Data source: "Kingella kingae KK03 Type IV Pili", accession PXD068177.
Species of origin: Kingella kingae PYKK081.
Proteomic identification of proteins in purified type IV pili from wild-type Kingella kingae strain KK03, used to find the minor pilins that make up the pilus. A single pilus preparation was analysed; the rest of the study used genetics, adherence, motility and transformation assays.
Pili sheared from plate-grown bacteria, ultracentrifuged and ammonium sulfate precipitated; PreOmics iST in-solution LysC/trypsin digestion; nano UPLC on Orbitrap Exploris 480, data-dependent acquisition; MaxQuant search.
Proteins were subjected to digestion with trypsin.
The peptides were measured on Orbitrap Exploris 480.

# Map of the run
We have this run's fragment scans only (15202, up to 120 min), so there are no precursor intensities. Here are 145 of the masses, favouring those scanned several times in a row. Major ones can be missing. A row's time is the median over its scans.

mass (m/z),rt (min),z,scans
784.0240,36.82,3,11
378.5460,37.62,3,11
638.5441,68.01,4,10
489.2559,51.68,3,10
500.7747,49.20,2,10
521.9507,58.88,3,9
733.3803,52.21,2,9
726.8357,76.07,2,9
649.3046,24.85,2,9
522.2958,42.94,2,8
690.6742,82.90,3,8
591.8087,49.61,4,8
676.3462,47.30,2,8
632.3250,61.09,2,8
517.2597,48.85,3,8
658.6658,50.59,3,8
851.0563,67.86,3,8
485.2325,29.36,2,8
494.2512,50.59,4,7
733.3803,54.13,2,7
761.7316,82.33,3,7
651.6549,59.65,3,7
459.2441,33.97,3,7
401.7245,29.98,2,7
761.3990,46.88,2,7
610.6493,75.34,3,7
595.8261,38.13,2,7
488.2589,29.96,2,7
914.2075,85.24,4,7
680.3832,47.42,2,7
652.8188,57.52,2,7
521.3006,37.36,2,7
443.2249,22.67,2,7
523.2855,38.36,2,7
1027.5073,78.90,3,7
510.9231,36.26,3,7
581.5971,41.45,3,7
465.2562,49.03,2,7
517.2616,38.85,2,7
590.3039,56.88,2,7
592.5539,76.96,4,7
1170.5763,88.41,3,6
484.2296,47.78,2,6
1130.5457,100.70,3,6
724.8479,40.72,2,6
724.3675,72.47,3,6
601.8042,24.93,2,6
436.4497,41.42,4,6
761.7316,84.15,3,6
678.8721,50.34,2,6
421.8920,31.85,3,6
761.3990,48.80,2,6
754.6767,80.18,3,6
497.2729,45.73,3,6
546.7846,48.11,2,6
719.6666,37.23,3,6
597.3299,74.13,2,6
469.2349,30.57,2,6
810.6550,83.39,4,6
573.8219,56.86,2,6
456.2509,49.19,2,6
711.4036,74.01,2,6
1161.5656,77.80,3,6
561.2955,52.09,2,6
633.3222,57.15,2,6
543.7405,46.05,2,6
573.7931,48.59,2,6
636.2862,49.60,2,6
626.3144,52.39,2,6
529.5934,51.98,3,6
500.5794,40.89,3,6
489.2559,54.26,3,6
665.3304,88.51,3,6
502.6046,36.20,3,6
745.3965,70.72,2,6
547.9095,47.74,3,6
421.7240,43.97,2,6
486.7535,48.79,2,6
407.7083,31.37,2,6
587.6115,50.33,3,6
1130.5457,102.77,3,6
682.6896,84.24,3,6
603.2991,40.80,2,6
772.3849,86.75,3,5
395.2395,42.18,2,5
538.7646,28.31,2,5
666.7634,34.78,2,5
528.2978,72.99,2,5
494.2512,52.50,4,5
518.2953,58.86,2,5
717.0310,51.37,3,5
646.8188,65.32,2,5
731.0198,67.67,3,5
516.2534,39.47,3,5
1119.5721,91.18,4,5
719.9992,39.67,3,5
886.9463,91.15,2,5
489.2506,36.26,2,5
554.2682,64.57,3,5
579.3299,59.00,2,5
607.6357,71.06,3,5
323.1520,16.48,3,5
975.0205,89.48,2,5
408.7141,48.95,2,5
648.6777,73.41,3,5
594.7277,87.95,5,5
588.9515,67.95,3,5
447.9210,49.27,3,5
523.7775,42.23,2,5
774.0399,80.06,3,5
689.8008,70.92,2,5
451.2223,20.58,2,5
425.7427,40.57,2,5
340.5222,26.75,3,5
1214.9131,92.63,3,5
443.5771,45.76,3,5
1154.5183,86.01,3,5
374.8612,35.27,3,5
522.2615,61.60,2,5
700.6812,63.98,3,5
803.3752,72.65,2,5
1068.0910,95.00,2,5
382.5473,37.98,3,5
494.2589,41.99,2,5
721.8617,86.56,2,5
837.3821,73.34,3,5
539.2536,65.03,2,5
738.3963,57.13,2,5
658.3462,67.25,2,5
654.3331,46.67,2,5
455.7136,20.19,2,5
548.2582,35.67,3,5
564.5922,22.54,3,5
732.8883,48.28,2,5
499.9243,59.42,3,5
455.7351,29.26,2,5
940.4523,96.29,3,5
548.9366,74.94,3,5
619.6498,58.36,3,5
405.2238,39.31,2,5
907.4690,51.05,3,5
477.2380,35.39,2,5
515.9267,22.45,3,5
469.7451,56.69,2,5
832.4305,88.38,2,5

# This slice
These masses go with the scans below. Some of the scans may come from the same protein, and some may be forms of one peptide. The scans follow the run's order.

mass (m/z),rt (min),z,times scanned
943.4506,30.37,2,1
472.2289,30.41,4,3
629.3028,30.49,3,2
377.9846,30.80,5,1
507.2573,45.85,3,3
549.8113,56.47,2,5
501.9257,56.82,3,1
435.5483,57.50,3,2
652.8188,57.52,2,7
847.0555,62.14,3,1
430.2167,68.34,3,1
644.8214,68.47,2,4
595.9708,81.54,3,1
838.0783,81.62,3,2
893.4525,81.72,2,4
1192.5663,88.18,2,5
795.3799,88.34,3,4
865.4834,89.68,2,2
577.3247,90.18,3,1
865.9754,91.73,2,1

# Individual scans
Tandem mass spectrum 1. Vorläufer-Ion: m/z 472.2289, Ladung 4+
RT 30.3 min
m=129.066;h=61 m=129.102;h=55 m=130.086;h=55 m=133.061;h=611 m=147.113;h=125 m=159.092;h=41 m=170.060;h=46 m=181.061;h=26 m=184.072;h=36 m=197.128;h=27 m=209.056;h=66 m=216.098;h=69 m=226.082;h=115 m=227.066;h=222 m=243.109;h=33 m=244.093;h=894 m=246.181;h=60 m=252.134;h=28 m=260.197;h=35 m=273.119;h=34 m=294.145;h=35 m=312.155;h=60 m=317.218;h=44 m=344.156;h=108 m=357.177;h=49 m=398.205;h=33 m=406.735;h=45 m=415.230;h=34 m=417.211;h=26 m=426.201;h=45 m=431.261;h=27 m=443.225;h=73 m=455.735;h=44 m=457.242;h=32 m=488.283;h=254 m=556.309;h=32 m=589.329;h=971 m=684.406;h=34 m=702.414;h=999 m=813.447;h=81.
Interpretation: WSDIHTTNGHQHPDLK, probability 0.60
Source protein: Factor H binding protein-like C-terminal domain-containing protein (NCTC10529_01327, A0AAX2J5H2), if the peptide is right
Explained peaks: 147.113 (y1), 260.197 (y2), 129.102 (y1-H2O), 130.086 (y1-NH3), 457.242 (y8-H2O^2), 159.092 (imm. W)

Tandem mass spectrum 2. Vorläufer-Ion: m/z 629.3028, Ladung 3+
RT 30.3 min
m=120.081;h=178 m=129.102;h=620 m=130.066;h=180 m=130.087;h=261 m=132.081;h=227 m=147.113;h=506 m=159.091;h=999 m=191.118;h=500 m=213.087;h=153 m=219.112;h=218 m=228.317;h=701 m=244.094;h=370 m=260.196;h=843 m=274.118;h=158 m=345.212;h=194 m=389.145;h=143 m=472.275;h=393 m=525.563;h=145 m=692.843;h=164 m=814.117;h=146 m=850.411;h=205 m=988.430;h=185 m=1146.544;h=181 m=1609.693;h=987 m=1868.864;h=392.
Interpretation: WSDIHTTNGHQHPDLK, probability 0.99
Source protein: Factor H binding protein-like C-terminal domain-containing protein (NCTC10529_01327, A0AAX2J5H2)
Explained peaks: 147.113 (y1), 260.196 (y2), 472.275 (y4), 692.843 (y12^2), 850.411 (y15^2), 274.118 (b2), 389.145 (b3), 129.102 (y1-H2O), 130.087 (y1-NH3), 213.087 (int PD), 159.091 (imm. W)

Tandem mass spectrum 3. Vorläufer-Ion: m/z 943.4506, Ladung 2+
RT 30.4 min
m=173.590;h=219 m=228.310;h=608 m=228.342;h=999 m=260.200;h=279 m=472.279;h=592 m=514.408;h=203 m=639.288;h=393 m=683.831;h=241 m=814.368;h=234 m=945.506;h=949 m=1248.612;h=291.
Interpretation: WSDIHTTNGHQHPDLK, probability 0.60
Source protein: Factor H binding protein-like C-terminal domain-containing protein (NCTC10529_01327, A0AAX2J5H2), if the peptide is right
Explained peaks: 260.200 (y2), 472.279 (y4), 639.288 (b5), 683.831 (y12-H2O^2)

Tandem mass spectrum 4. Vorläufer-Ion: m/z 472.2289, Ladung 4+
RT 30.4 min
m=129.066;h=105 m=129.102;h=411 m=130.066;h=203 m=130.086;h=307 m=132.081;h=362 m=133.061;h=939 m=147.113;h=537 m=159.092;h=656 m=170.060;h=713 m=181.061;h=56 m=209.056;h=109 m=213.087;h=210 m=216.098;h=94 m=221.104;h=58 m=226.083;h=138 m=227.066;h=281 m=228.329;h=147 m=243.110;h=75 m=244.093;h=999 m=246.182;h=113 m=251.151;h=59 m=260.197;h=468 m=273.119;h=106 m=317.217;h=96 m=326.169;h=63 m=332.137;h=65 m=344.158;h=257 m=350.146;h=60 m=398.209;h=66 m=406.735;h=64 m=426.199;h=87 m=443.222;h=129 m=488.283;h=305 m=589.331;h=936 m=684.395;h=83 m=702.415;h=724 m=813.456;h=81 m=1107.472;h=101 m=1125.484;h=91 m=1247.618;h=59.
Interpretation: WSDIHTTNGHQHPDLK, probability 0.60
Source protein: Factor H binding protein-like C-terminal domain-containing protein (NCTC10529_01327, A0AAX2J5H2), if the peptide is right
Explained peaks: 147.113 (y1), 260.197 (y2), 1247.618 (y11), 129.102 (y1-H2O), 130.086 (y1-NH3), 159.092 (imm. W)

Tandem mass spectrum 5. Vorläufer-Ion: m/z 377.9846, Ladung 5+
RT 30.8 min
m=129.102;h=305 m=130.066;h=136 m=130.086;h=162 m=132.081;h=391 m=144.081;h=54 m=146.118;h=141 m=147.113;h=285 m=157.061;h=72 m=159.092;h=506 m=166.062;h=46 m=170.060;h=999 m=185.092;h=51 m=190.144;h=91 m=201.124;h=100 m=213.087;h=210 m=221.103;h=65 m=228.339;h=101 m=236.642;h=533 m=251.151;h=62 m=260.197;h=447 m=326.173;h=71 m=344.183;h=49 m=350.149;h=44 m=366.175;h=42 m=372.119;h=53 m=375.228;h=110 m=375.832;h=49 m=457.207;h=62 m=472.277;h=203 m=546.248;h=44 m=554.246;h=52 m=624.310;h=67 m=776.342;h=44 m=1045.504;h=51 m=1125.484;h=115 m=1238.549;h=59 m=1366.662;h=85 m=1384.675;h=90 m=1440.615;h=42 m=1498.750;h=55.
The same neutral mass as scan 2, at another charge and at about the same time. Shared peaks include scan 2's y1, y2 and y4.
Interpretation: WSDIHTTNGHQHPDLK, probability 0.90
Source protein: Factor H binding protein-like C-terminal domain-containing protein (NCTC10529_01327, A0AAX2J5H2)
Explained peaks: 147.113 (y1), 260.197 (y2), 375.228 (y3), 472.277 (y4), 236.642 (y4^2), 624.310 (y11^2), 1384.675 (y12), 129.102 (y1-H2O), 130.086 (y1-NH3), 1366.662 (y12-H2O), 185.092 (int PD-CO), 213.087 (int PD), 251.151 (int IH), 326.173 (int PDL), 350.149 (int HPD), 366.175 (int DIH), 159.092 (imm. W)

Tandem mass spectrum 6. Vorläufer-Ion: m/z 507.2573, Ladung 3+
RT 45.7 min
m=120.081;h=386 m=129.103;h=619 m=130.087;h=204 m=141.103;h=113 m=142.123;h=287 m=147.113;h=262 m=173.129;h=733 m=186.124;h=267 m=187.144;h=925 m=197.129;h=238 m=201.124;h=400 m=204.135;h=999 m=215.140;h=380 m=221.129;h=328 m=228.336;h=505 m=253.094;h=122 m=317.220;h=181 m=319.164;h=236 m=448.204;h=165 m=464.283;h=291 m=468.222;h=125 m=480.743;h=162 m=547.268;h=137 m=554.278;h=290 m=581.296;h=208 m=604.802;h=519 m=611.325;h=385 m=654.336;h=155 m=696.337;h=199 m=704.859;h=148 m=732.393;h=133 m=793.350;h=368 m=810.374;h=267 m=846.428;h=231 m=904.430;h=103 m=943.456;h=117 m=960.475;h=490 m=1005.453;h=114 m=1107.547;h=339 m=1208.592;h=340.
Interpretation: SKHDLDNVM[Oxidation]FIGK, probability 0.99
Source protein: Factor H binding protein-like C-terminal domain-containing protein (NCTC10529_01327, A0AAX2J5H2)
Explained peaks: 147.113 (y1), 204.135 (y2), 317.220 (y3), 464.283 (y4), 611.325 (y5), 468.222 (b4), 581.296 (b5), 696.337 (b6), 810.374 (b7), 129.103 (y1-H2O), 130.087 (y1-NH3), 186.124 (y2-H2O), 793.350 (b7-NH3), 120.081 (imm. F)

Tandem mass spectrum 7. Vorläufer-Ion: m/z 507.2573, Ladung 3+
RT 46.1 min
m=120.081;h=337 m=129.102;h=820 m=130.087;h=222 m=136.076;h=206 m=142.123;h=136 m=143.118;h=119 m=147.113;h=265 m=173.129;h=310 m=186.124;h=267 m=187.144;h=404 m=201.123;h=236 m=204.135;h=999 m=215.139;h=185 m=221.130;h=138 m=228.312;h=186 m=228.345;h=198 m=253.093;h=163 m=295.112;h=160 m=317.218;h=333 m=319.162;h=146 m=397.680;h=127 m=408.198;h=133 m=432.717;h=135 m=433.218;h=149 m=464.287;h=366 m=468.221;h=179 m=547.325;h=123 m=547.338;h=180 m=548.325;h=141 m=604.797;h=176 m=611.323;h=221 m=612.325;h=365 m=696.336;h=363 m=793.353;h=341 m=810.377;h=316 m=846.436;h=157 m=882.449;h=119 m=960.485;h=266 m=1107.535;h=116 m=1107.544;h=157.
The same precursor as scan 6 and at about the same time. Shared peaks include that scan's b4, b6, b7, y1, y2, y3, y4 and y5.
Interpretation: SKHDLDNVM[Oxidation]FIGK, probability 0.99
Source protein: Factor H binding protein-like C-terminal domain-containing protein (NCTC10529_01327, A0AAX2J5H2)
Explained peaks: 147.113 (y1), 204.135 (y2), 317.218 (y3), 464.287 (y4), 611.323 (y5), 468.221 (b4), 696.336 (b6), 810.377 (b7), 129.102 (y1-H2O), 130.087 (y1-NH3), 186.124 (y2-H2O), 547.325 (y5-CH4SO), 793.353 (b7-NH3), 408.198 (int M[Oxidation]FI), 120.081 (imm. F)

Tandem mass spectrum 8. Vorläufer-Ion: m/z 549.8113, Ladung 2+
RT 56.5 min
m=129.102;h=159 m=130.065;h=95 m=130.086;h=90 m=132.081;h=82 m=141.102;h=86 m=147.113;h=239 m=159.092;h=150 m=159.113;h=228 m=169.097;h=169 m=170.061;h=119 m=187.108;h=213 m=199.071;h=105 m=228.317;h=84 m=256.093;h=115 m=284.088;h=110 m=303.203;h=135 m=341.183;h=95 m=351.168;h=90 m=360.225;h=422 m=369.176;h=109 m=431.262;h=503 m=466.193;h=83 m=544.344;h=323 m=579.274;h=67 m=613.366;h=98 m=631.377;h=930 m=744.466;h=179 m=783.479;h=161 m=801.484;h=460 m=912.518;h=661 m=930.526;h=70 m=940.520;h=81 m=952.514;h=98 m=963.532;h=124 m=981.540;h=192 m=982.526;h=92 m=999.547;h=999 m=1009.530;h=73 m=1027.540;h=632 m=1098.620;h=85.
Interpretation: unknown

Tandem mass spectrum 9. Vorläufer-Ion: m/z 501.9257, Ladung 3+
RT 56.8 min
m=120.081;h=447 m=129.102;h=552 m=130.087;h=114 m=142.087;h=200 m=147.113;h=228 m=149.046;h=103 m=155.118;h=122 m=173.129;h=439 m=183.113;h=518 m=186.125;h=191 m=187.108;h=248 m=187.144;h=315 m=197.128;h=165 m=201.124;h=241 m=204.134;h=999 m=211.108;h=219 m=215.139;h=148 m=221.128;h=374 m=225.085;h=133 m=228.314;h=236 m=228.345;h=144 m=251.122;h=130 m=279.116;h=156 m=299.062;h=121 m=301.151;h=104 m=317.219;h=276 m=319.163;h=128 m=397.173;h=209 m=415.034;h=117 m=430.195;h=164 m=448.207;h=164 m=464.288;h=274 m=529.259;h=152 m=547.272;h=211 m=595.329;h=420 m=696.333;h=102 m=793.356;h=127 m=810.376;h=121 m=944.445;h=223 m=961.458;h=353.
Against scan 6, this peptide measures about 15.99 Da lighter. The peaks in common include scan 6's b6, b7, y1, y2, y3 and y4. Moved by the same mass: that scan's y5 to 595.329.
Interpretation: SKHDLDNVMFIGK, probability 0.99
Source protein: Factor H binding protein-like C-terminal domain-containing protein (NCTC10529_01327, A0AAX2J5H2)
Explained peaks: 147.113 (y1), 204.134 (y2), 317.219 (y3), 464.288 (y4), 595.329 (y5), 696.333 (b6), 810.376 (b7), 129.102 (y1-H2O), 130.087 (y1-NH3), 186.125 (y2-H2O), 187.108 (y2-NH3), 793.356 (b7-NH3), 120.081 (imm. F)

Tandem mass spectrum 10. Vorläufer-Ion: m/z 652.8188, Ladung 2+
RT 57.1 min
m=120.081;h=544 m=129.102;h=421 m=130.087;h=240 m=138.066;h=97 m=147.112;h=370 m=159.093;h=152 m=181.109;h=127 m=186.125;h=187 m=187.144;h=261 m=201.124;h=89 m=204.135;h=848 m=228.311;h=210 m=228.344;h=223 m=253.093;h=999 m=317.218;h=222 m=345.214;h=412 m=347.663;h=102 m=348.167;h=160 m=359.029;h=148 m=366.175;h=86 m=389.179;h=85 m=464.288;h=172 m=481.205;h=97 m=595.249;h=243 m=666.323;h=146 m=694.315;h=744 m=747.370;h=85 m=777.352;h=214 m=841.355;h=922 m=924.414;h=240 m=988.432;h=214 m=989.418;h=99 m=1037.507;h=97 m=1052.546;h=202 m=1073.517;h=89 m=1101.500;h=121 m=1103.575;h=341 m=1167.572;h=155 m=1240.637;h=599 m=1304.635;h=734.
Relative to scan 6, this peptide measures about 215.13 Da lighter. Recurring here: that scan's y1, y2, y3 and y4. Shifted by that mass: that scan's b4 to 253.093 (b2 here), b5 to 366.175 (b3 here), b6 to 481.205 (b4 here), b7 to 595.249 (b5 here).
Interpretation: HDLDNVM[Oxidation]FIGK, probability 0.99
Source protein: Factor H binding protein-like C-terminal domain-containing protein (NCTC10529_01327, A0AAX2J5H2)
Explained peaks: 147.112 (y1), 204.135 (y2), 317.218 (y3), 464.288 (y4), 1052.546 (y9), 1167.572 (y10), 253.093 (b2), 366.175 (b3), 481.205 (b4), 595.249 (b5), 694.315 (b6), 347.663 (b6^2), 841.355 (b7), 988.432 (b8), 1101.500 (b9), 129.102 (y1-H2O), 130.087 (y1-NH3), 186.125 (y2-H2O), 1103.575 (y10-CH4SO), 348.167 (b3-H2O), 777.352 (b7-CH4SO), 1037.507 (b9-CH4SO), 666.323 (a6), 1304.635 (precursor), 120.081 (imm. F)

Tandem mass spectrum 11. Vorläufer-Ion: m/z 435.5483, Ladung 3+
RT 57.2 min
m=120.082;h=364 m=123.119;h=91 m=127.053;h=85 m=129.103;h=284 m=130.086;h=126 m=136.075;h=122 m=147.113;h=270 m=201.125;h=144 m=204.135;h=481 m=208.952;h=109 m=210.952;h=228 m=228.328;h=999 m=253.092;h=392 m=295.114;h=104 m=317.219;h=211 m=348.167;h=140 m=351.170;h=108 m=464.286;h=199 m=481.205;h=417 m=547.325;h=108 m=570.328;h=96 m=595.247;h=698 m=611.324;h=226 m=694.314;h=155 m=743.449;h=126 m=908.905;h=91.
The same neutral mass as scan 10, at another charge and at about the same time. Shared peaks include that scan's b2, b4, b5, b6, y1, y2, y3 and y4.
Interpretation: HDLDNVM[Oxidation]FIGK, probability 0.99
Source protein: Factor H binding protein-like C-terminal domain-containing protein (NCTC10529_01327, A0AAX2J5H2)
Explained peaks: 147.113 (y1), 204.135 (y2), 317.219 (y3), 464.286 (y4), 611.324 (y5), 253.092 (b2), 481.205 (b4), 595.247 (b5), 694.314 (b6), 129.103 (y1-H2O), 130.086 (y1-NH3), 547.325 (y5-CH4SO), 348.167 (b3-H2O), 120.082 (imm. F)

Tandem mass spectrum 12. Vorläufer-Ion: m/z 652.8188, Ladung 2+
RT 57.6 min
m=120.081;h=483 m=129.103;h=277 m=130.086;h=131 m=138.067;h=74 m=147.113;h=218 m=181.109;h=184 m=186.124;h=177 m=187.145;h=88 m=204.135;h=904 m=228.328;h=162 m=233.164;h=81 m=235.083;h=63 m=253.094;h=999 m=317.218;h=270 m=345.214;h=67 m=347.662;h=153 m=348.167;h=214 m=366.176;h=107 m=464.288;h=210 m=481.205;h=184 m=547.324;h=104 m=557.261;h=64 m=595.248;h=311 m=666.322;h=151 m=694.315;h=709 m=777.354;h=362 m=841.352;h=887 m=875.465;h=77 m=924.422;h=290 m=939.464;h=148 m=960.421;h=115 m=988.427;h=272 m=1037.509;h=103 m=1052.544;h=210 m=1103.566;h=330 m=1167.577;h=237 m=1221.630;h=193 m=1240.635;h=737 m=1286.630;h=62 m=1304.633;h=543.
The same precursor as scan 10. Recurring here: that scan's b7, b8, y1, y2, y3, y4, y9 and y10.
Interpretation: HDLDNVM[Oxidation]FIGK, probability 0.99
Source protein: Factor H binding protein-like C-terminal domain-containing protein (NCTC10529_01327, A0AAX2J5H2)
Explained peaks: 147.113 (y1), 204.135 (y2), 317.218 (y3), 464.288 (y4), 939.464 (y8), 1052.544 (y9), 1167.577 (y10), 253.094 (b2), 366.176 (b3), 481.205 (b4), 595.248 (b5), 694.315 (b6), 347.662 (b6^2), 841.352 (b7), 988.427 (b8), 129.103 (y1-H2O), 130.086 (y1-NH3), 186.124 (y2-H2O), 547.324 (y5-CH4SO), 875.465 (y8-CH4SO), 235.083 (b2-H2O), 348.167 (b3-H2O), 777.354 (b7-CH4SO), 924.422 (b8-CH4SO), 1037.509 (b9-CH4SO), 666.322 (a6), 960.421 (a8), 1304.633 (precursor), 120.081 (imm. F)

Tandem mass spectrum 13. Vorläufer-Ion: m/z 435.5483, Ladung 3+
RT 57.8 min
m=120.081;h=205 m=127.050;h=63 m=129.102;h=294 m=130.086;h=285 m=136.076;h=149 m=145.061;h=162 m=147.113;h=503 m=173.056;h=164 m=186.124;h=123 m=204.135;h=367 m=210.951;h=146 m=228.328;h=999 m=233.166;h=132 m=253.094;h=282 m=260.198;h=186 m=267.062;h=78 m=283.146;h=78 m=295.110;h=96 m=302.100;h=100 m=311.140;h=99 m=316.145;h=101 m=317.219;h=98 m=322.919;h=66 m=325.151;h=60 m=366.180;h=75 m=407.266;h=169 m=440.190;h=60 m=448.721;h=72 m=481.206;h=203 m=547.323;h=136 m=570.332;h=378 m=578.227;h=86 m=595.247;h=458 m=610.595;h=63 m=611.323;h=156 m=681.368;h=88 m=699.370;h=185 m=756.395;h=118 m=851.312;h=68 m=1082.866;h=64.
The same precursor as scan 11. Shared peaks include scan 11's b2, b4, b5, y1, y2, y3 and y5.
Interpretation: HDLDNVM[Oxidation]FIGK, probability 0.99
Source protein: Factor H binding protein-like C-terminal domain-containing protein (NCTC10529_01327, A0AAX2J5H2)
Explained peaks: 147.113 (y1), 204.135 (y2), 317.219 (y3), 611.323 (y5), 253.094 (b2), 127.050 (b2^2), 366.180 (b3), 481.206 (b4), 595.247 (b5), 129.102 (y1-H2O), 130.086 (y1-NH3), 186.124 (y2-H2O), 547.323 (y5-CH4SO), 578.227 (b5-NH3), 120.081 (imm. F)
Further peaks fit a co-eluting peptide: DGEYFIK (2+, m/z 436.21): 173.056 (b2), 260.198 (y2), 302.100 (b3), 407.266 (y3), 570.332 (y4), 699.370 (y5), 756.395 (y6)

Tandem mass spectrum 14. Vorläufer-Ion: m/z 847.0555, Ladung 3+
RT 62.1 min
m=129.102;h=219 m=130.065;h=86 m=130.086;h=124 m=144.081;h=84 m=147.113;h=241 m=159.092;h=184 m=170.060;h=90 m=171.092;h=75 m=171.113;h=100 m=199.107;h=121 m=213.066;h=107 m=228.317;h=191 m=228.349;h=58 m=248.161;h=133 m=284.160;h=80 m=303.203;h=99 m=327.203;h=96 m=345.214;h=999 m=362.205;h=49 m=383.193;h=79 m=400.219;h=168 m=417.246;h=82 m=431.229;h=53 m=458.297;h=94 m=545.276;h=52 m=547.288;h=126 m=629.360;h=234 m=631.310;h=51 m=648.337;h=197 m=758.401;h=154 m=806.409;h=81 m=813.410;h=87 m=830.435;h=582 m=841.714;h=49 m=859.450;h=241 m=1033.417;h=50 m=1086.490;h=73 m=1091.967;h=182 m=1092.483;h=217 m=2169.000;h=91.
Interpretation: unassigned

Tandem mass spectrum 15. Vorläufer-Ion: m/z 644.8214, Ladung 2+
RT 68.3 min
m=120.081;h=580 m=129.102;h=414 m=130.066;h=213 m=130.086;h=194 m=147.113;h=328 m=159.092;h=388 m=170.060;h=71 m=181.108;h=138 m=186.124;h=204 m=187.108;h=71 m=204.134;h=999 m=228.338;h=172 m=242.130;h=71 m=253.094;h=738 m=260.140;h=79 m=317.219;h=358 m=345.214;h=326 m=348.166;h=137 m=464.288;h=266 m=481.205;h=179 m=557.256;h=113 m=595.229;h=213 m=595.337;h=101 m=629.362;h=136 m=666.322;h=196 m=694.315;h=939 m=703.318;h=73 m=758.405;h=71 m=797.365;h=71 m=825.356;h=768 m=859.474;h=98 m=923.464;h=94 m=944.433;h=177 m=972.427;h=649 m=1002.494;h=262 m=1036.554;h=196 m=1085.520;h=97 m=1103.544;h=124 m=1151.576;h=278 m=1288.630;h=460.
Relative to scan 10, the neutral mass is about 15.99 Da lighter. Shared peaks include scan 10's b2, b4, b6, y1, y2, y3 and y4. Moved by the same mass: that scan's b7 to 825.356, b8 to 972.427, b9 to 1085.520, y9 to 1036.554, y10 to 1151.576.
Interpretation: HDLDNVMFIGK, probability 0.99
Source protein: Factor H binding protein-like C-terminal domain-containing protein (NCTC10529_01327, A0AAX2J5H2)
Explained peaks: 147.113 (y1), 204.134 (y2), 317.219 (y3), 464.288 (y4), 923.464 (y8), 1036.554 (y9), 1151.576 (y10), 253.094 (b2), 481.205 (b4), 694.315 (b6), 825.356 (b7), 972.427 (b8), 1085.520 (b9), 129.102 (y1-H2O), 130.086 (y1-NH3), 186.124 (y2-H2O), 187.108 (y2-NH3), 348.166 (b3-H2O), 666.322 (a6), 797.365 (a7), 944.433 (a8), 1288.630 (precursor), 120.081 (imm. F)

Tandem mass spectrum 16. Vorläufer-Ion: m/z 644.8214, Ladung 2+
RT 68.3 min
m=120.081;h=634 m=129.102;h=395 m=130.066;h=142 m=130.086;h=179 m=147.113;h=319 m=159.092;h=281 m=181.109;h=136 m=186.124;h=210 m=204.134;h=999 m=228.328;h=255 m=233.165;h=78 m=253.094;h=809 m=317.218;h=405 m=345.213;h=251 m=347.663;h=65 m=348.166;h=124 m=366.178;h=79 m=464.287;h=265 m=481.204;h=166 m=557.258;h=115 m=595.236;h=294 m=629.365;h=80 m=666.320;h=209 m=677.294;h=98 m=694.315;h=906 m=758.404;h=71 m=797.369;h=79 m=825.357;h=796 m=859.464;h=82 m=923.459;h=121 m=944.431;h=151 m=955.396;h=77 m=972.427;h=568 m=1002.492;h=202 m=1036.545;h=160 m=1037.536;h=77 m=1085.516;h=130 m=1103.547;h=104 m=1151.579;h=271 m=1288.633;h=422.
Same precursor as scan 15 and at about the same time. Shared peaks include scan 15's b9, y1, y2, y3, y4, y8, y9 and y10.
Interpretation: HDLDNVMFIGK, probability 0.99
Source protein: Factor H binding protein-like C-terminal domain-containing protein (NCTC10529_01327, A0AAX2J5H2)
Explained peaks: 147.113 (y1), 204.134 (y2), 317.218 (y3), 464.287 (y4), 923.459 (y8), 1036.545 (y9), 1151.579 (y10), 253.094 (b2), 366.178 (b3), 481.204 (b4), 694.315 (b6), 347.663 (b6^2), 825.357 (b7), 972.427 (b8), 1085.516 (b9), 129.102 (y1-H2O), 130.086 (y1-NH3), 186.124 (y2-H2O), 348.166 (b3-H2O), 677.294 (b6-NH3), 955.396 (b8-NH3), 666.320 (a6), 944.431 (a8), 1288.633 (precursor), 120.081 (imm. F)

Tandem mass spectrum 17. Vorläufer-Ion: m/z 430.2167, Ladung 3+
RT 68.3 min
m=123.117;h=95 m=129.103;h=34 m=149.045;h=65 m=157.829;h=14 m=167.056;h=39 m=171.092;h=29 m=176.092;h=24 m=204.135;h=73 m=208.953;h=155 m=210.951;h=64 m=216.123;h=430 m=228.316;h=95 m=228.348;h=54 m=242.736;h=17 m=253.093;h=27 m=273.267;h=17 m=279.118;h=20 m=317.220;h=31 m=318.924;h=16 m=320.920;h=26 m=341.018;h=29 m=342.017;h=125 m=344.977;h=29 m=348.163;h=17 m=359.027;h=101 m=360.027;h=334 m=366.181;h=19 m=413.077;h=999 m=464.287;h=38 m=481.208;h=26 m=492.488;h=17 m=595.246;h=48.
The same neutral mass as scan 15, at another charge and at about the same time. The peaks in common include scan 15's b2, b4, y2, y3 and y4.
Interpretation: HDLDNVMFIGK, probability 0.90
Source protein: Factor H binding protein-like C-terminal domain-containing protein (NCTC10529_01327, A0AAX2J5H2)
Explained peaks: 204.135 (y2), 317.220 (y3), 464.287 (y4), 253.093 (b2), 366.181 (b3), 481.208 (b4), 595.246 (b5), 129.103 (y1-H2O), 348.163 (b3-H2O)

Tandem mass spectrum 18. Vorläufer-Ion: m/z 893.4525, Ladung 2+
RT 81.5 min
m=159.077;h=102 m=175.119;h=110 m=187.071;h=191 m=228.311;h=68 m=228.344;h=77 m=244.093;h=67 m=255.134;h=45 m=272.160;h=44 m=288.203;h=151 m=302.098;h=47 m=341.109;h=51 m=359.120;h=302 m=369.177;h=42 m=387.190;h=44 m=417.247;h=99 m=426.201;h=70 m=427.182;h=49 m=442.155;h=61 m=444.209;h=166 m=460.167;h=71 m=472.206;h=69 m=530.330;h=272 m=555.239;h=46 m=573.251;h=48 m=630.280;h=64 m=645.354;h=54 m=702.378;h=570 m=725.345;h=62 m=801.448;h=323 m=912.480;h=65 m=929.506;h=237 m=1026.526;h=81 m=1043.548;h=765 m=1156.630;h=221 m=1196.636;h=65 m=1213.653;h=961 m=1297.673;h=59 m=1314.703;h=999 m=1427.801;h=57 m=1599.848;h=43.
Interpretation: GEGDITGLNQVGDIELR, probability 0.99
Source protein: Factor H binding protein-like C-terminal domain-containing protein (NCTC10529_01327, A0AAX2J5H2)
Explained peaks: 175.119 (y1), 288.203 (y2), 417.247 (y3), 530.330 (y4), 645.354 (y5), 702.378 (y6), 801.448 (y7), 929.506 (y8), 1043.548 (y9), 1156.630 (y10), 1213.653 (y11), 1314.703 (y12), 1599.848 (y15), 187.071 (b2), 244.093 (b3), 359.120 (b4), 472.206 (b5), 573.251 (b6), 630.280 (b7), 912.480 (y8-NH3), 1026.526 (y9-NH3), 1196.636 (y11-NH3), 1297.673 (y12-NH3), 341.109 (b4-H2O), 555.239 (b6-H2O), 725.345 (b8-H2O), 159.077 (a2), 444.209 (a5), 272.160 (int ITG), 302.098 (int EGD), 387.190 (int GDIT)

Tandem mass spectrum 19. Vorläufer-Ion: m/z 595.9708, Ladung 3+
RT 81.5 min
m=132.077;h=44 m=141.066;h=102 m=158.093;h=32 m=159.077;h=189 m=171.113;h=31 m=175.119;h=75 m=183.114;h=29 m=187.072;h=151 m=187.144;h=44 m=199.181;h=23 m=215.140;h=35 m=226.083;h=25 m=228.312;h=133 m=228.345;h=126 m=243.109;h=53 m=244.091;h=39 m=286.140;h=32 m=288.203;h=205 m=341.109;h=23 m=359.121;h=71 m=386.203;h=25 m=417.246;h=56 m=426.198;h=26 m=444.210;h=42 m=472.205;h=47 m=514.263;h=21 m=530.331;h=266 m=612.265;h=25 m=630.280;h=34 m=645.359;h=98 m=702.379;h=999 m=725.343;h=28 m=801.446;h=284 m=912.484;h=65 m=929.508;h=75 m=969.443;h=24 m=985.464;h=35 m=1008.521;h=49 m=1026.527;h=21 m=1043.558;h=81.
Same neutral mass as scan 18, in a different charge state and at about the same time. The peaks in common include scan 18's y2, y3, y4, y5, y6, y7, y8 and y9.
Interpretation: GEGDITGLNQVGDIELR, probability 0.99
Source protein: Factor H binding protein-like C-terminal domain-containing protein (NCTC10529_01327, A0AAX2J5H2)
Explained peaks: 175.119 (y1), 288.203 (y2), 417.246 (y3), 530.331 (y4), 645.359 (y5), 702.379 (y6), 801.446 (y7), 929.508 (y8), 1043.558 (y9), 187.072 (b2), 244.091 (b3), 359.121 (b4), 472.205 (b5), 630.280 (b7), 985.464 (b10), 158.093 (y1-NH3), 912.484 (y8-NH3), 1026.527 (y9-NH3), 226.083 (b3-H2O), 341.109 (b4-H2O), 612.265 (b7-H2O), 725.343 (b8-H2O), 159.077 (a2), 444.210 (a5), 171.113 (int GL), 187.144 (int IT-CO), 215.140 (int IT), 243.109 (int NQ), 286.140 (int GDI), 386.203 (int TGLN)

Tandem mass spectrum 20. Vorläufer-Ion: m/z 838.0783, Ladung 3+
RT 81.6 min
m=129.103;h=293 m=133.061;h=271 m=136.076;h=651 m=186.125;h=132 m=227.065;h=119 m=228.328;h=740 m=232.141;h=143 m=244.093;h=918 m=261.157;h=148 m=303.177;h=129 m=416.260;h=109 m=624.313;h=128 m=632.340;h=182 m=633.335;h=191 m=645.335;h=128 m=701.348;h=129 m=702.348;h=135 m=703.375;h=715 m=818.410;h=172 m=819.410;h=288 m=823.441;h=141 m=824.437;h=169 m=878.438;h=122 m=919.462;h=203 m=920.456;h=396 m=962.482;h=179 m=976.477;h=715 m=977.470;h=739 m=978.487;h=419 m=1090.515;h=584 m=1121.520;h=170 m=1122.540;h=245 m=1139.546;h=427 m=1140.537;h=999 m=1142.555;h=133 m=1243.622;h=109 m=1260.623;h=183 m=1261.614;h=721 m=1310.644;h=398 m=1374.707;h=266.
Interpretation: KTGDEIGPYELGIYGTDASEIAGR, probability 0.99
Source protein: Factor H binding protein-like C-terminal domain-containing protein (NCTC10529_01327, A0AAX2J5H2)
Explained peaks: 232.141 (y2), 303.177 (y3), 416.260 (y4), 632.340 (y6), 703.375 (y7), 818.410 (y8), 919.462 (y9), 976.477 (y10), 1139.546 (y11), 701.348 (b7), 1090.515 (b10), 1260.623 (b12), 1121.520 (y11-H2O), 136.076 (imm. Y)

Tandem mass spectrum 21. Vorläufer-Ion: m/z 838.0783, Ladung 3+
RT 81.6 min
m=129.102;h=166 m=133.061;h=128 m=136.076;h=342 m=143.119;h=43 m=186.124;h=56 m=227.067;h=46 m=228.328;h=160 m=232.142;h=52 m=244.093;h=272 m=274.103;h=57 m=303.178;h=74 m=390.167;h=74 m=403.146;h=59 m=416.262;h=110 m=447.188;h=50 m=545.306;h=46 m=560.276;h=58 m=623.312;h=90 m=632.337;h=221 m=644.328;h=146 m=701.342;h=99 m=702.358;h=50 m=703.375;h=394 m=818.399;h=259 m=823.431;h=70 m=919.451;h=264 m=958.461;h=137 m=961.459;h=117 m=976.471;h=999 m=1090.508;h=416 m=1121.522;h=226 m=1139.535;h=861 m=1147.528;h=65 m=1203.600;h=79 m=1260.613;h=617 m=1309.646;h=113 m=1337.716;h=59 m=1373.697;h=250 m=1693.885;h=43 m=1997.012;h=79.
Same precursor as scan 20 and at about the same time. The peaks in common include that scan's y3, y4, y6, y7, y8, y9, y10 and y11.
Interpretation: KTGDEIGPYELGIYGTDASEIAGR, probability 0.99
Source protein: Factor H binding protein-like C-terminal domain-containing protein (NCTC10529_01327, A0AAX2J5H2)
Explained peaks: 232.142 (y2), 303.178 (y3), 416.262 (y4), 545.306 (y5), 632.337 (y6), 703.375 (y7), 818.399 (y8), 919.451 (y9), 976.471 (y10), 1139.535 (y11), 1309.646 (y13), 644.328 (b6), 701.342 (b7), 961.459 (b9), 1090.508 (b10), 1203.600 (b11), 1260.613 (b12), 1373.697 (b13), 958.461 (y10-H2O), 1121.522 (y11-H2O), 274.103 (int TGD), 390.167 (int PYE), 403.146 (int TGDE), 447.188 (int GPYE), 560.276 (int PYELG), 136.076 (imm. Y)

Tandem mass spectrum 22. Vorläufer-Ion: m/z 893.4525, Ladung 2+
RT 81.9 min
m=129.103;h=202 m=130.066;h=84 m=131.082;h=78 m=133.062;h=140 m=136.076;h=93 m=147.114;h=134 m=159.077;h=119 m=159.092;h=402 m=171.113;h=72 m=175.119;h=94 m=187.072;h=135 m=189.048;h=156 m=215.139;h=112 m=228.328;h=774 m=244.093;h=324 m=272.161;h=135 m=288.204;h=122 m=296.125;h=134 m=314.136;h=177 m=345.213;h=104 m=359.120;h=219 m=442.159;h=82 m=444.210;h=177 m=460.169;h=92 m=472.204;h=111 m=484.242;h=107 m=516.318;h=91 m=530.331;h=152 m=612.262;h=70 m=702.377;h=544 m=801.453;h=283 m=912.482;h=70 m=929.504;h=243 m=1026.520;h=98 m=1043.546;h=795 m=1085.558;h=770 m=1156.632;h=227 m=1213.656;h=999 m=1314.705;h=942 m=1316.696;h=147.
The same precursor as scan 18 and at about the same time. Recurring here: scan 18's y4, y6, y7, y8, y9, y10, y11 and y12.
Interpretation: GEGDITGLNQVGDIELR, probability 0.99
Source protein: Factor H binding protein-like C-terminal domain-containing protein (NCTC10529_01327, A0AAX2J5H2)
Explained peaks: 175.119 (y1), 288.204 (y2), 530.331 (y4), 702.377 (y6), 801.453 (y7), 929.504 (y8), 1043.546 (y9), 1156.632 (y10), 1213.656 (y11), 1314.705 (y12), 187.072 (b2), 244.093 (b3), 359.120 (b4), 472.204 (b5), 912.482 (y8-NH3), 1026.520 (y9-NH3), 612.262 (b7-H2O), 159.077 (a2), 444.210 (a5), 171.113 (int GL), 215.139 (int IT), 272.161 (int ITG)

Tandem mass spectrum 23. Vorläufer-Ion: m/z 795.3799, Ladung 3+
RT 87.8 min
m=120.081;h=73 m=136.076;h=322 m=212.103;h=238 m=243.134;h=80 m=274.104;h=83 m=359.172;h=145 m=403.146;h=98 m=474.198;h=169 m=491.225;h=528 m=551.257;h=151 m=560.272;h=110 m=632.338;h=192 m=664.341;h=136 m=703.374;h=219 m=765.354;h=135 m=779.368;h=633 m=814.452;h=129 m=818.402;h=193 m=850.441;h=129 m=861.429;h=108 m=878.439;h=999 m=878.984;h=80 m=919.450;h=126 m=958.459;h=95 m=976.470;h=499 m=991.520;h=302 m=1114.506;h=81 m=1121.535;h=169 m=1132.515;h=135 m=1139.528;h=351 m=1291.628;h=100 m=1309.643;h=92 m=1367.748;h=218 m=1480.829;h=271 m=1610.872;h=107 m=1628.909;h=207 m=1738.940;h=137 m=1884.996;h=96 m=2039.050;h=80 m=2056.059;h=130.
Relative to scan 20, this peptide measures about 128.10 Da lighter. Shared peaks include that scan's y6, y7, y8, y9, y10 and y11. Shifted by that mass: scan 20's b12 to 1132.515 (b11 here).
Interpretation: TGDEIGPYELGIYGTDASEIAGR, probability 0.90
Source protein: Factor H binding protein-like C-terminal domain-containing protein (NCTC10529_01327, A0AAX2J5H2)
Explained peaks: 632.338 (y6), 703.374 (y7), 818.402 (y8), 919.450 (y9), 976.470 (y10), 1139.528 (y11), 1309.643 (y13), 274.104 (b3), 403.146 (b4), 1132.515 (b11), 958.459 (y10-H2O), 1291.628 (y13-H2O), 1114.506 (b11-H2O), 560.272 (int PYELG), 136.076 (imm. Y)

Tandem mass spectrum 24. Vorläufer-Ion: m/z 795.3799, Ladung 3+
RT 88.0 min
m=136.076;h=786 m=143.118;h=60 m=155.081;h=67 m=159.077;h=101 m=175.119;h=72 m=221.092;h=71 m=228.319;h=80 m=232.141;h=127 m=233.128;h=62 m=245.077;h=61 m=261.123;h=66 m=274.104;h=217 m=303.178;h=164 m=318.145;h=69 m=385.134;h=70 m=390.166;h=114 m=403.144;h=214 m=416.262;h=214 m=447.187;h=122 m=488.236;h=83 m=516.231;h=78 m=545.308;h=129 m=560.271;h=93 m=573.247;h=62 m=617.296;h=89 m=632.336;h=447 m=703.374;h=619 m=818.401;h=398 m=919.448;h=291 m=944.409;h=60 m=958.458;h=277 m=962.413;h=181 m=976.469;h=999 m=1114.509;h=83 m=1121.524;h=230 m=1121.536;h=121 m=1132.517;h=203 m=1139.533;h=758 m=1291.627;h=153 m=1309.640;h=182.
The same precursor as scan 23 and at about the same time. Shared peaks include that scan's b11, y6, y7, y8, y9, y10, y11 and y13.
Interpretation: TGDEIGPYELGIYGTDASEIAGR, probability 0.99
Source protein: Factor H binding protein-like C-terminal domain-containing protein (NCTC10529_01327, A0AAX2J5H2)
Explained peaks: 175.119 (y1), 232.141 (y2), 303.178 (y3), 416.262 (y4), 545.308 (y5), 632.336 (y6), 703.374 (y7), 818.401 (y8), 919.448 (y9), 976.469 (y10), 1139.533 (y11), 1309.640 (y13), 159.077 (b2), 274.104 (b3), 403.144 (b4), 516.231 (b5), 573.247 (b6), 962.413 (b9), 1132.517 (b11), 958.458 (y10-H2O), 1121.524 (y11-H2O), 1291.627 (y13-H2O), 385.134 (b4-H2O), 944.409 (b9-H2O), 1114.509 (b11-H2O), 488.236 (a5), 155.081 (int GP), 221.092 (int YG), 233.128 (int PY-CO), 245.077 (int DE), 261.123 (int PY), 318.145 (int GPY), 390.166 (int PYE), 447.187 (int GPYE), 560.271 (int PYELG), 136.076 (imm. Y)

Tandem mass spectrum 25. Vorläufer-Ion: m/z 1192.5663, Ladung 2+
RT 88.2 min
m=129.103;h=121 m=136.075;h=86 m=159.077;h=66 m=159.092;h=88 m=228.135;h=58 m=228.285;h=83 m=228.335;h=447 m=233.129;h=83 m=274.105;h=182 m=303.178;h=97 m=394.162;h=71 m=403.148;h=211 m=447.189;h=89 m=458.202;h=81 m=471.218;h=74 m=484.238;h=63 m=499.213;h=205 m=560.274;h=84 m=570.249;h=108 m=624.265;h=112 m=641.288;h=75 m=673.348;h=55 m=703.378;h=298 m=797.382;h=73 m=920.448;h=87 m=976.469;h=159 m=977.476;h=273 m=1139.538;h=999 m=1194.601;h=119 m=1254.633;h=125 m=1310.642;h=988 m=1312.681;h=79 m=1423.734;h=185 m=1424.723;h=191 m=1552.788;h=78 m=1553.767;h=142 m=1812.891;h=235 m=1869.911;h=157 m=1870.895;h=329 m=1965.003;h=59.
The same neutral mass as scan 23, in a different charge state and at about the same time. Recurring here: that scan's b3, b4, y7, y10 and y11.
Interpretation: TGDEIGPYELGIYGTDASEIAGR, probability 0.90
Source protein: Factor H binding protein-like C-terminal domain-containing protein (NCTC10529_01327, A0AAX2J5H2)
Explained peaks: 303.178 (y3), 703.378 (y7), 976.469 (y10), 1139.538 (y11), 159.077 (b2), 274.105 (b3), 403.148 (b4), 447.189 (int GPYE), 560.274 (int PYELG), 136.075 (imm. Y)

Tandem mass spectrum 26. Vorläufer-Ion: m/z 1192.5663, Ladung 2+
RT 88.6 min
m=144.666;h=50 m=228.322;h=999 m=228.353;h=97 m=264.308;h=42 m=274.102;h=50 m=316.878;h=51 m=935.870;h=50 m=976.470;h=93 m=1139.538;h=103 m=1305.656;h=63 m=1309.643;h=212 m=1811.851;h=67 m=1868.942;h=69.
The same precursor as scan 25 and at about the same time. Recurring here: that scan's b3, y10 and y11.
Interpretation: TGDEIGPYELGIYGTDASEIAGR, probability 0.60
Source protein: Factor H binding protein-like C-terminal domain-containing protein (NCTC10529_01327, A0AAX2J5H2), if the peptide is right
Explained peaks: 976.470 (y10), 1139.538 (y11), 1309.643 (y13), 1811.851 (y17), 274.102 (b3)

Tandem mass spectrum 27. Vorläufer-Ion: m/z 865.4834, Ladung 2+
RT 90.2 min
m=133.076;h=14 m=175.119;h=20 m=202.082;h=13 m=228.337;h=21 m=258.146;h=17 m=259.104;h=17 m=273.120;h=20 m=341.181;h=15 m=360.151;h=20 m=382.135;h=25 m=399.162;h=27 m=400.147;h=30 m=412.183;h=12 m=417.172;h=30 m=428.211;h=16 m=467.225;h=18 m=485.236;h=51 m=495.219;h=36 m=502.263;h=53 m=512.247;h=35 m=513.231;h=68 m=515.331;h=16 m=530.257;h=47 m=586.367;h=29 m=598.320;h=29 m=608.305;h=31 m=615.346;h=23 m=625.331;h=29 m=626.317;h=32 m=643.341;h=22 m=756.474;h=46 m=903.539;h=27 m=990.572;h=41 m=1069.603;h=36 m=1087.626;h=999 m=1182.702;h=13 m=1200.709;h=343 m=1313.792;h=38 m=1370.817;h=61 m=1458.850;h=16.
Interpretation: TGNSGILPSFGIAGLAVR, probability 0.99
Source protein: Factor H binding protein-like C-terminal domain-containing protein (NCTC10529_01327, A0AAX2J5H2)
Explained peaks: 175.119 (y1), 515.331 (y5), 586.367 (y6), 756.474 (y8), 903.539 (y9), 990.572 (y10), 1087.626 (y11), 1200.709 (y12), 1313.792 (y13), 1370.817 (y14), 273.120 (b3), 360.151 (b4), 417.172 (b5), 530.257 (b6), 643.341 (b7), 1182.702 (y12-H2O), 399.162 (b5-H2O), 400.147 (b5-NH3), 512.247 (b6-H2O), 513.231 (b6-NH3), 625.331 (b7-H2O), 626.317 (b7-NH3), 502.263 (a6), 615.346 (a7), 202.082 (int NS), 258.146 (int SGI), 259.104 (int GNS)

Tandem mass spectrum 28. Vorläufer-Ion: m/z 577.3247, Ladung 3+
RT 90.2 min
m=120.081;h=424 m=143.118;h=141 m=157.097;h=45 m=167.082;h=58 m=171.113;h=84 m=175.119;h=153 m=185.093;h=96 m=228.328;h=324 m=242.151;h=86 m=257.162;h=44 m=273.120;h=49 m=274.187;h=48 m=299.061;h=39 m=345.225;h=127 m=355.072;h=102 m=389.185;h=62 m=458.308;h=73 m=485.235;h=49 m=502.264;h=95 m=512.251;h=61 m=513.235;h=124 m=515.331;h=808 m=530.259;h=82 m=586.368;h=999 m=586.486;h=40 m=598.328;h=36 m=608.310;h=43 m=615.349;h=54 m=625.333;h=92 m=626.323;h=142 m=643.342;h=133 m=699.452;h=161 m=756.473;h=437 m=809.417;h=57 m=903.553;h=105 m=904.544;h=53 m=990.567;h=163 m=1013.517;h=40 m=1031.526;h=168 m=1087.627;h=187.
The same neutral mass as scan 27, at another charge and at about the same time. Recurring here: that scan's b6, b7, y1, y5, y6, y8, y10 and y11.
Interpretation: TGNSGILPSFGIAGLAVR, probability 0.99
Source protein: Factor H binding protein-like C-terminal domain-containing protein (NCTC10529_01327, A0AAX2J5H2)
Explained peaks: 175.119 (y1), 274.187 (y2), 345.225 (y3), 458.308 (y4), 515.331 (y5), 586.368 (y6), 699.452 (y7), 756.473 (y8), 990.567 (y10), 1087.627 (y11), 273.120 (b3), 530.259 (b6), 643.342 (b7), 1031.526 (b11), 257.162 (y2-NH3), 512.251 (b6-H2O), 513.235 (b6-NH3), 625.333 (b7-H2O), 809.417 (b9-H2O), 502.264 (a6), 615.349 (a7), 143.118 (int GI-CO), 157.097 (int PS-CO), 167.082 (int PS-H2O), 171.113 (int GI), 185.093 (int PS), 242.151 (int GIA), 389.185 (int PSFG), 120.081 (imm. F)

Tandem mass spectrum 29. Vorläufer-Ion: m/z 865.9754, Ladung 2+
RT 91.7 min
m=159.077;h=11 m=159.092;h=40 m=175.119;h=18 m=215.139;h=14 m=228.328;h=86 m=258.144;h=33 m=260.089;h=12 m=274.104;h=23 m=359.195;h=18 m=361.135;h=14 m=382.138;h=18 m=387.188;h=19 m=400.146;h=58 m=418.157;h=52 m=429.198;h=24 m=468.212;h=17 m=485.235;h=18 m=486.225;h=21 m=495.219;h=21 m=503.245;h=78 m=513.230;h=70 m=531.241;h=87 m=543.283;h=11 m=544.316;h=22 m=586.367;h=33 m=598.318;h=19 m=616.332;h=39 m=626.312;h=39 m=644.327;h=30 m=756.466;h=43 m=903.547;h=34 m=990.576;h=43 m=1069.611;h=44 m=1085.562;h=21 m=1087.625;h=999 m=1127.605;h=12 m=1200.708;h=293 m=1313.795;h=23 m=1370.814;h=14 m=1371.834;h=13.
Against scan 28, this peptide measures about 0.98 Da heavier. The peaks in common include scan 28's y1, y6, y8, y10 and y11. Shifted by that mass: that scan's b3 to 274.104, b6 to 531.241, b7 to 644.327.
Interpretation: TGN[Deamidated]SGILPSFGIAGLAVR, probability 0.98
Source protein: Factor H binding protein-like C-terminal domain-containing protein (NCTC10529_01327, A0AAX2J5H2)
Explained peaks: 175.119 (y1), 586.367 (y6), 756.466 (y8), 903.547 (y9), 990.576 (y10), 1087.625 (y11), 544.316 (y11^2), 1200.708 (y12), 1313.795 (y13), 1370.814 (y14), 159.077 (b2), 274.104 (b3), 361.135 (b4), 418.157 (b5), 531.241 (b6), 644.327 (b7), 1069.611 (y11-H2O), 400.146 (b5-H2O), 513.230 (b6-H2O), 626.312 (b7-H2O), 503.245 (a6), 616.332 (a7), 258.144 (int SGI), 260.089 (int GN[Deamidated]S)

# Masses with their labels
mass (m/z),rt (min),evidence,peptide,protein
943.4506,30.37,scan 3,WSDIHTTNGHQHPDLK (uncertain),"Factor H binding protein-like C-terminal domain-containing protein (A0AAX2J5H2), if the peptide is right"
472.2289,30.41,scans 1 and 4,WSDIHTTNGHQHPDLK (uncertain),"Factor H binding protein-like C-terminal domain-containing protein (A0AAX2J5H2), if the peptide is right"
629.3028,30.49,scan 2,WSDIHTTNGHQHPDLK,Factor H binding protein-like C-terminal domain-containing protein (A0AAX2J5H2)
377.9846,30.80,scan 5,WSDIHTTNGHQHPDLK,Factor H binding protein-like C-terminal domain-containing protein (A0AAX2J5H2)
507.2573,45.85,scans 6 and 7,SKHDLDNVM[Oxidation]FIGK,Factor H binding protein-like C-terminal domain-containing protein (A0AAX2J5H2)
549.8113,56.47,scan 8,unassigned,-
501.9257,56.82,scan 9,SKHDLDNVMFIGK,Factor H binding protein-like C-terminal domain-containing protein (A0AAX2J5H2)
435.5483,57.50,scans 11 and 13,HDLDNVM[Oxidation]FIGK,Factor H binding protein-like C-terminal domain-containing protein (A0AAX2J5H2)
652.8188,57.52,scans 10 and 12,HDLDNVM[Oxidation]FIGK,Factor H binding protein-like C-terminal domain-containing protein (A0AAX2J5H2)
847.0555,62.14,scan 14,unassigned,-
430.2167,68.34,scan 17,HDLDNVMFIGK,Factor H binding protein-like C-terminal domain-containing protein (A0AAX2J5H2)
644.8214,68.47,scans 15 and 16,HDLDNVMFIGK,Factor H binding protein-like C-terminal domain-containing protein (A0AAX2J5H2)
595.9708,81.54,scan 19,GEGDITGLNQVGDIELR,Factor H binding protein-like C-terminal domain-containing protein (A0AAX2J5H2)
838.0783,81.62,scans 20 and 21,KTGDEIGPYELGIYGTDASEIAGR,Factor H binding protein-like C-terminal domain-containing protein (A0AAX2J5H2)
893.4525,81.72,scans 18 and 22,GEGDITGLNQVGDIELR,Factor H binding protein-like C-terminal domain-containing protein (A0AAX2J5H2)
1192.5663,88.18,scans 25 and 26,TGDEIGPYELGIYGTDASEIAGR,Factor H binding protein-like C-terminal domain-containing protein (A0AAX2J5H2)
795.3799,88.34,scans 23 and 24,TGDEIGPYELGIYGTDASEIAGR,Factor H binding protein-like C-terminal domain-containing protein (A0AAX2J5H2)
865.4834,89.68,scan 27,TGNSGILPSFGIAGLAVR,Factor H binding protein-like C-terminal domain-containing protein (A0AAX2J5H2)
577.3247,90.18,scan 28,TGNSGILPSFGIAGLAVR,Factor H binding protein-like C-terminal domain-containing protein (A0AAX2J5H2)
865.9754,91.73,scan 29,TGN[Deamidated]SGILPSFGIAGLAVR,Factor H binding protein-like C-terminal domain-containing protein (A0AAX2J5H2)

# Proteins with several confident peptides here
- Scans 2, 5, 6, 7, 9, 10, 11, 12, 13, 15, 16, 17, 18, 19, 20, 21, 22, 23, 24, 25, 27, 28 and 29: 7 peptides of Factor H binding protein-like C-terminal domain-containing protein (NCTC10529_01327, A0AAX2J5H2). These scans cover residues 256-306, 308-331 and 334-346 of its 353 residues. Scans 1, 3, 4 and 26 may belong here too.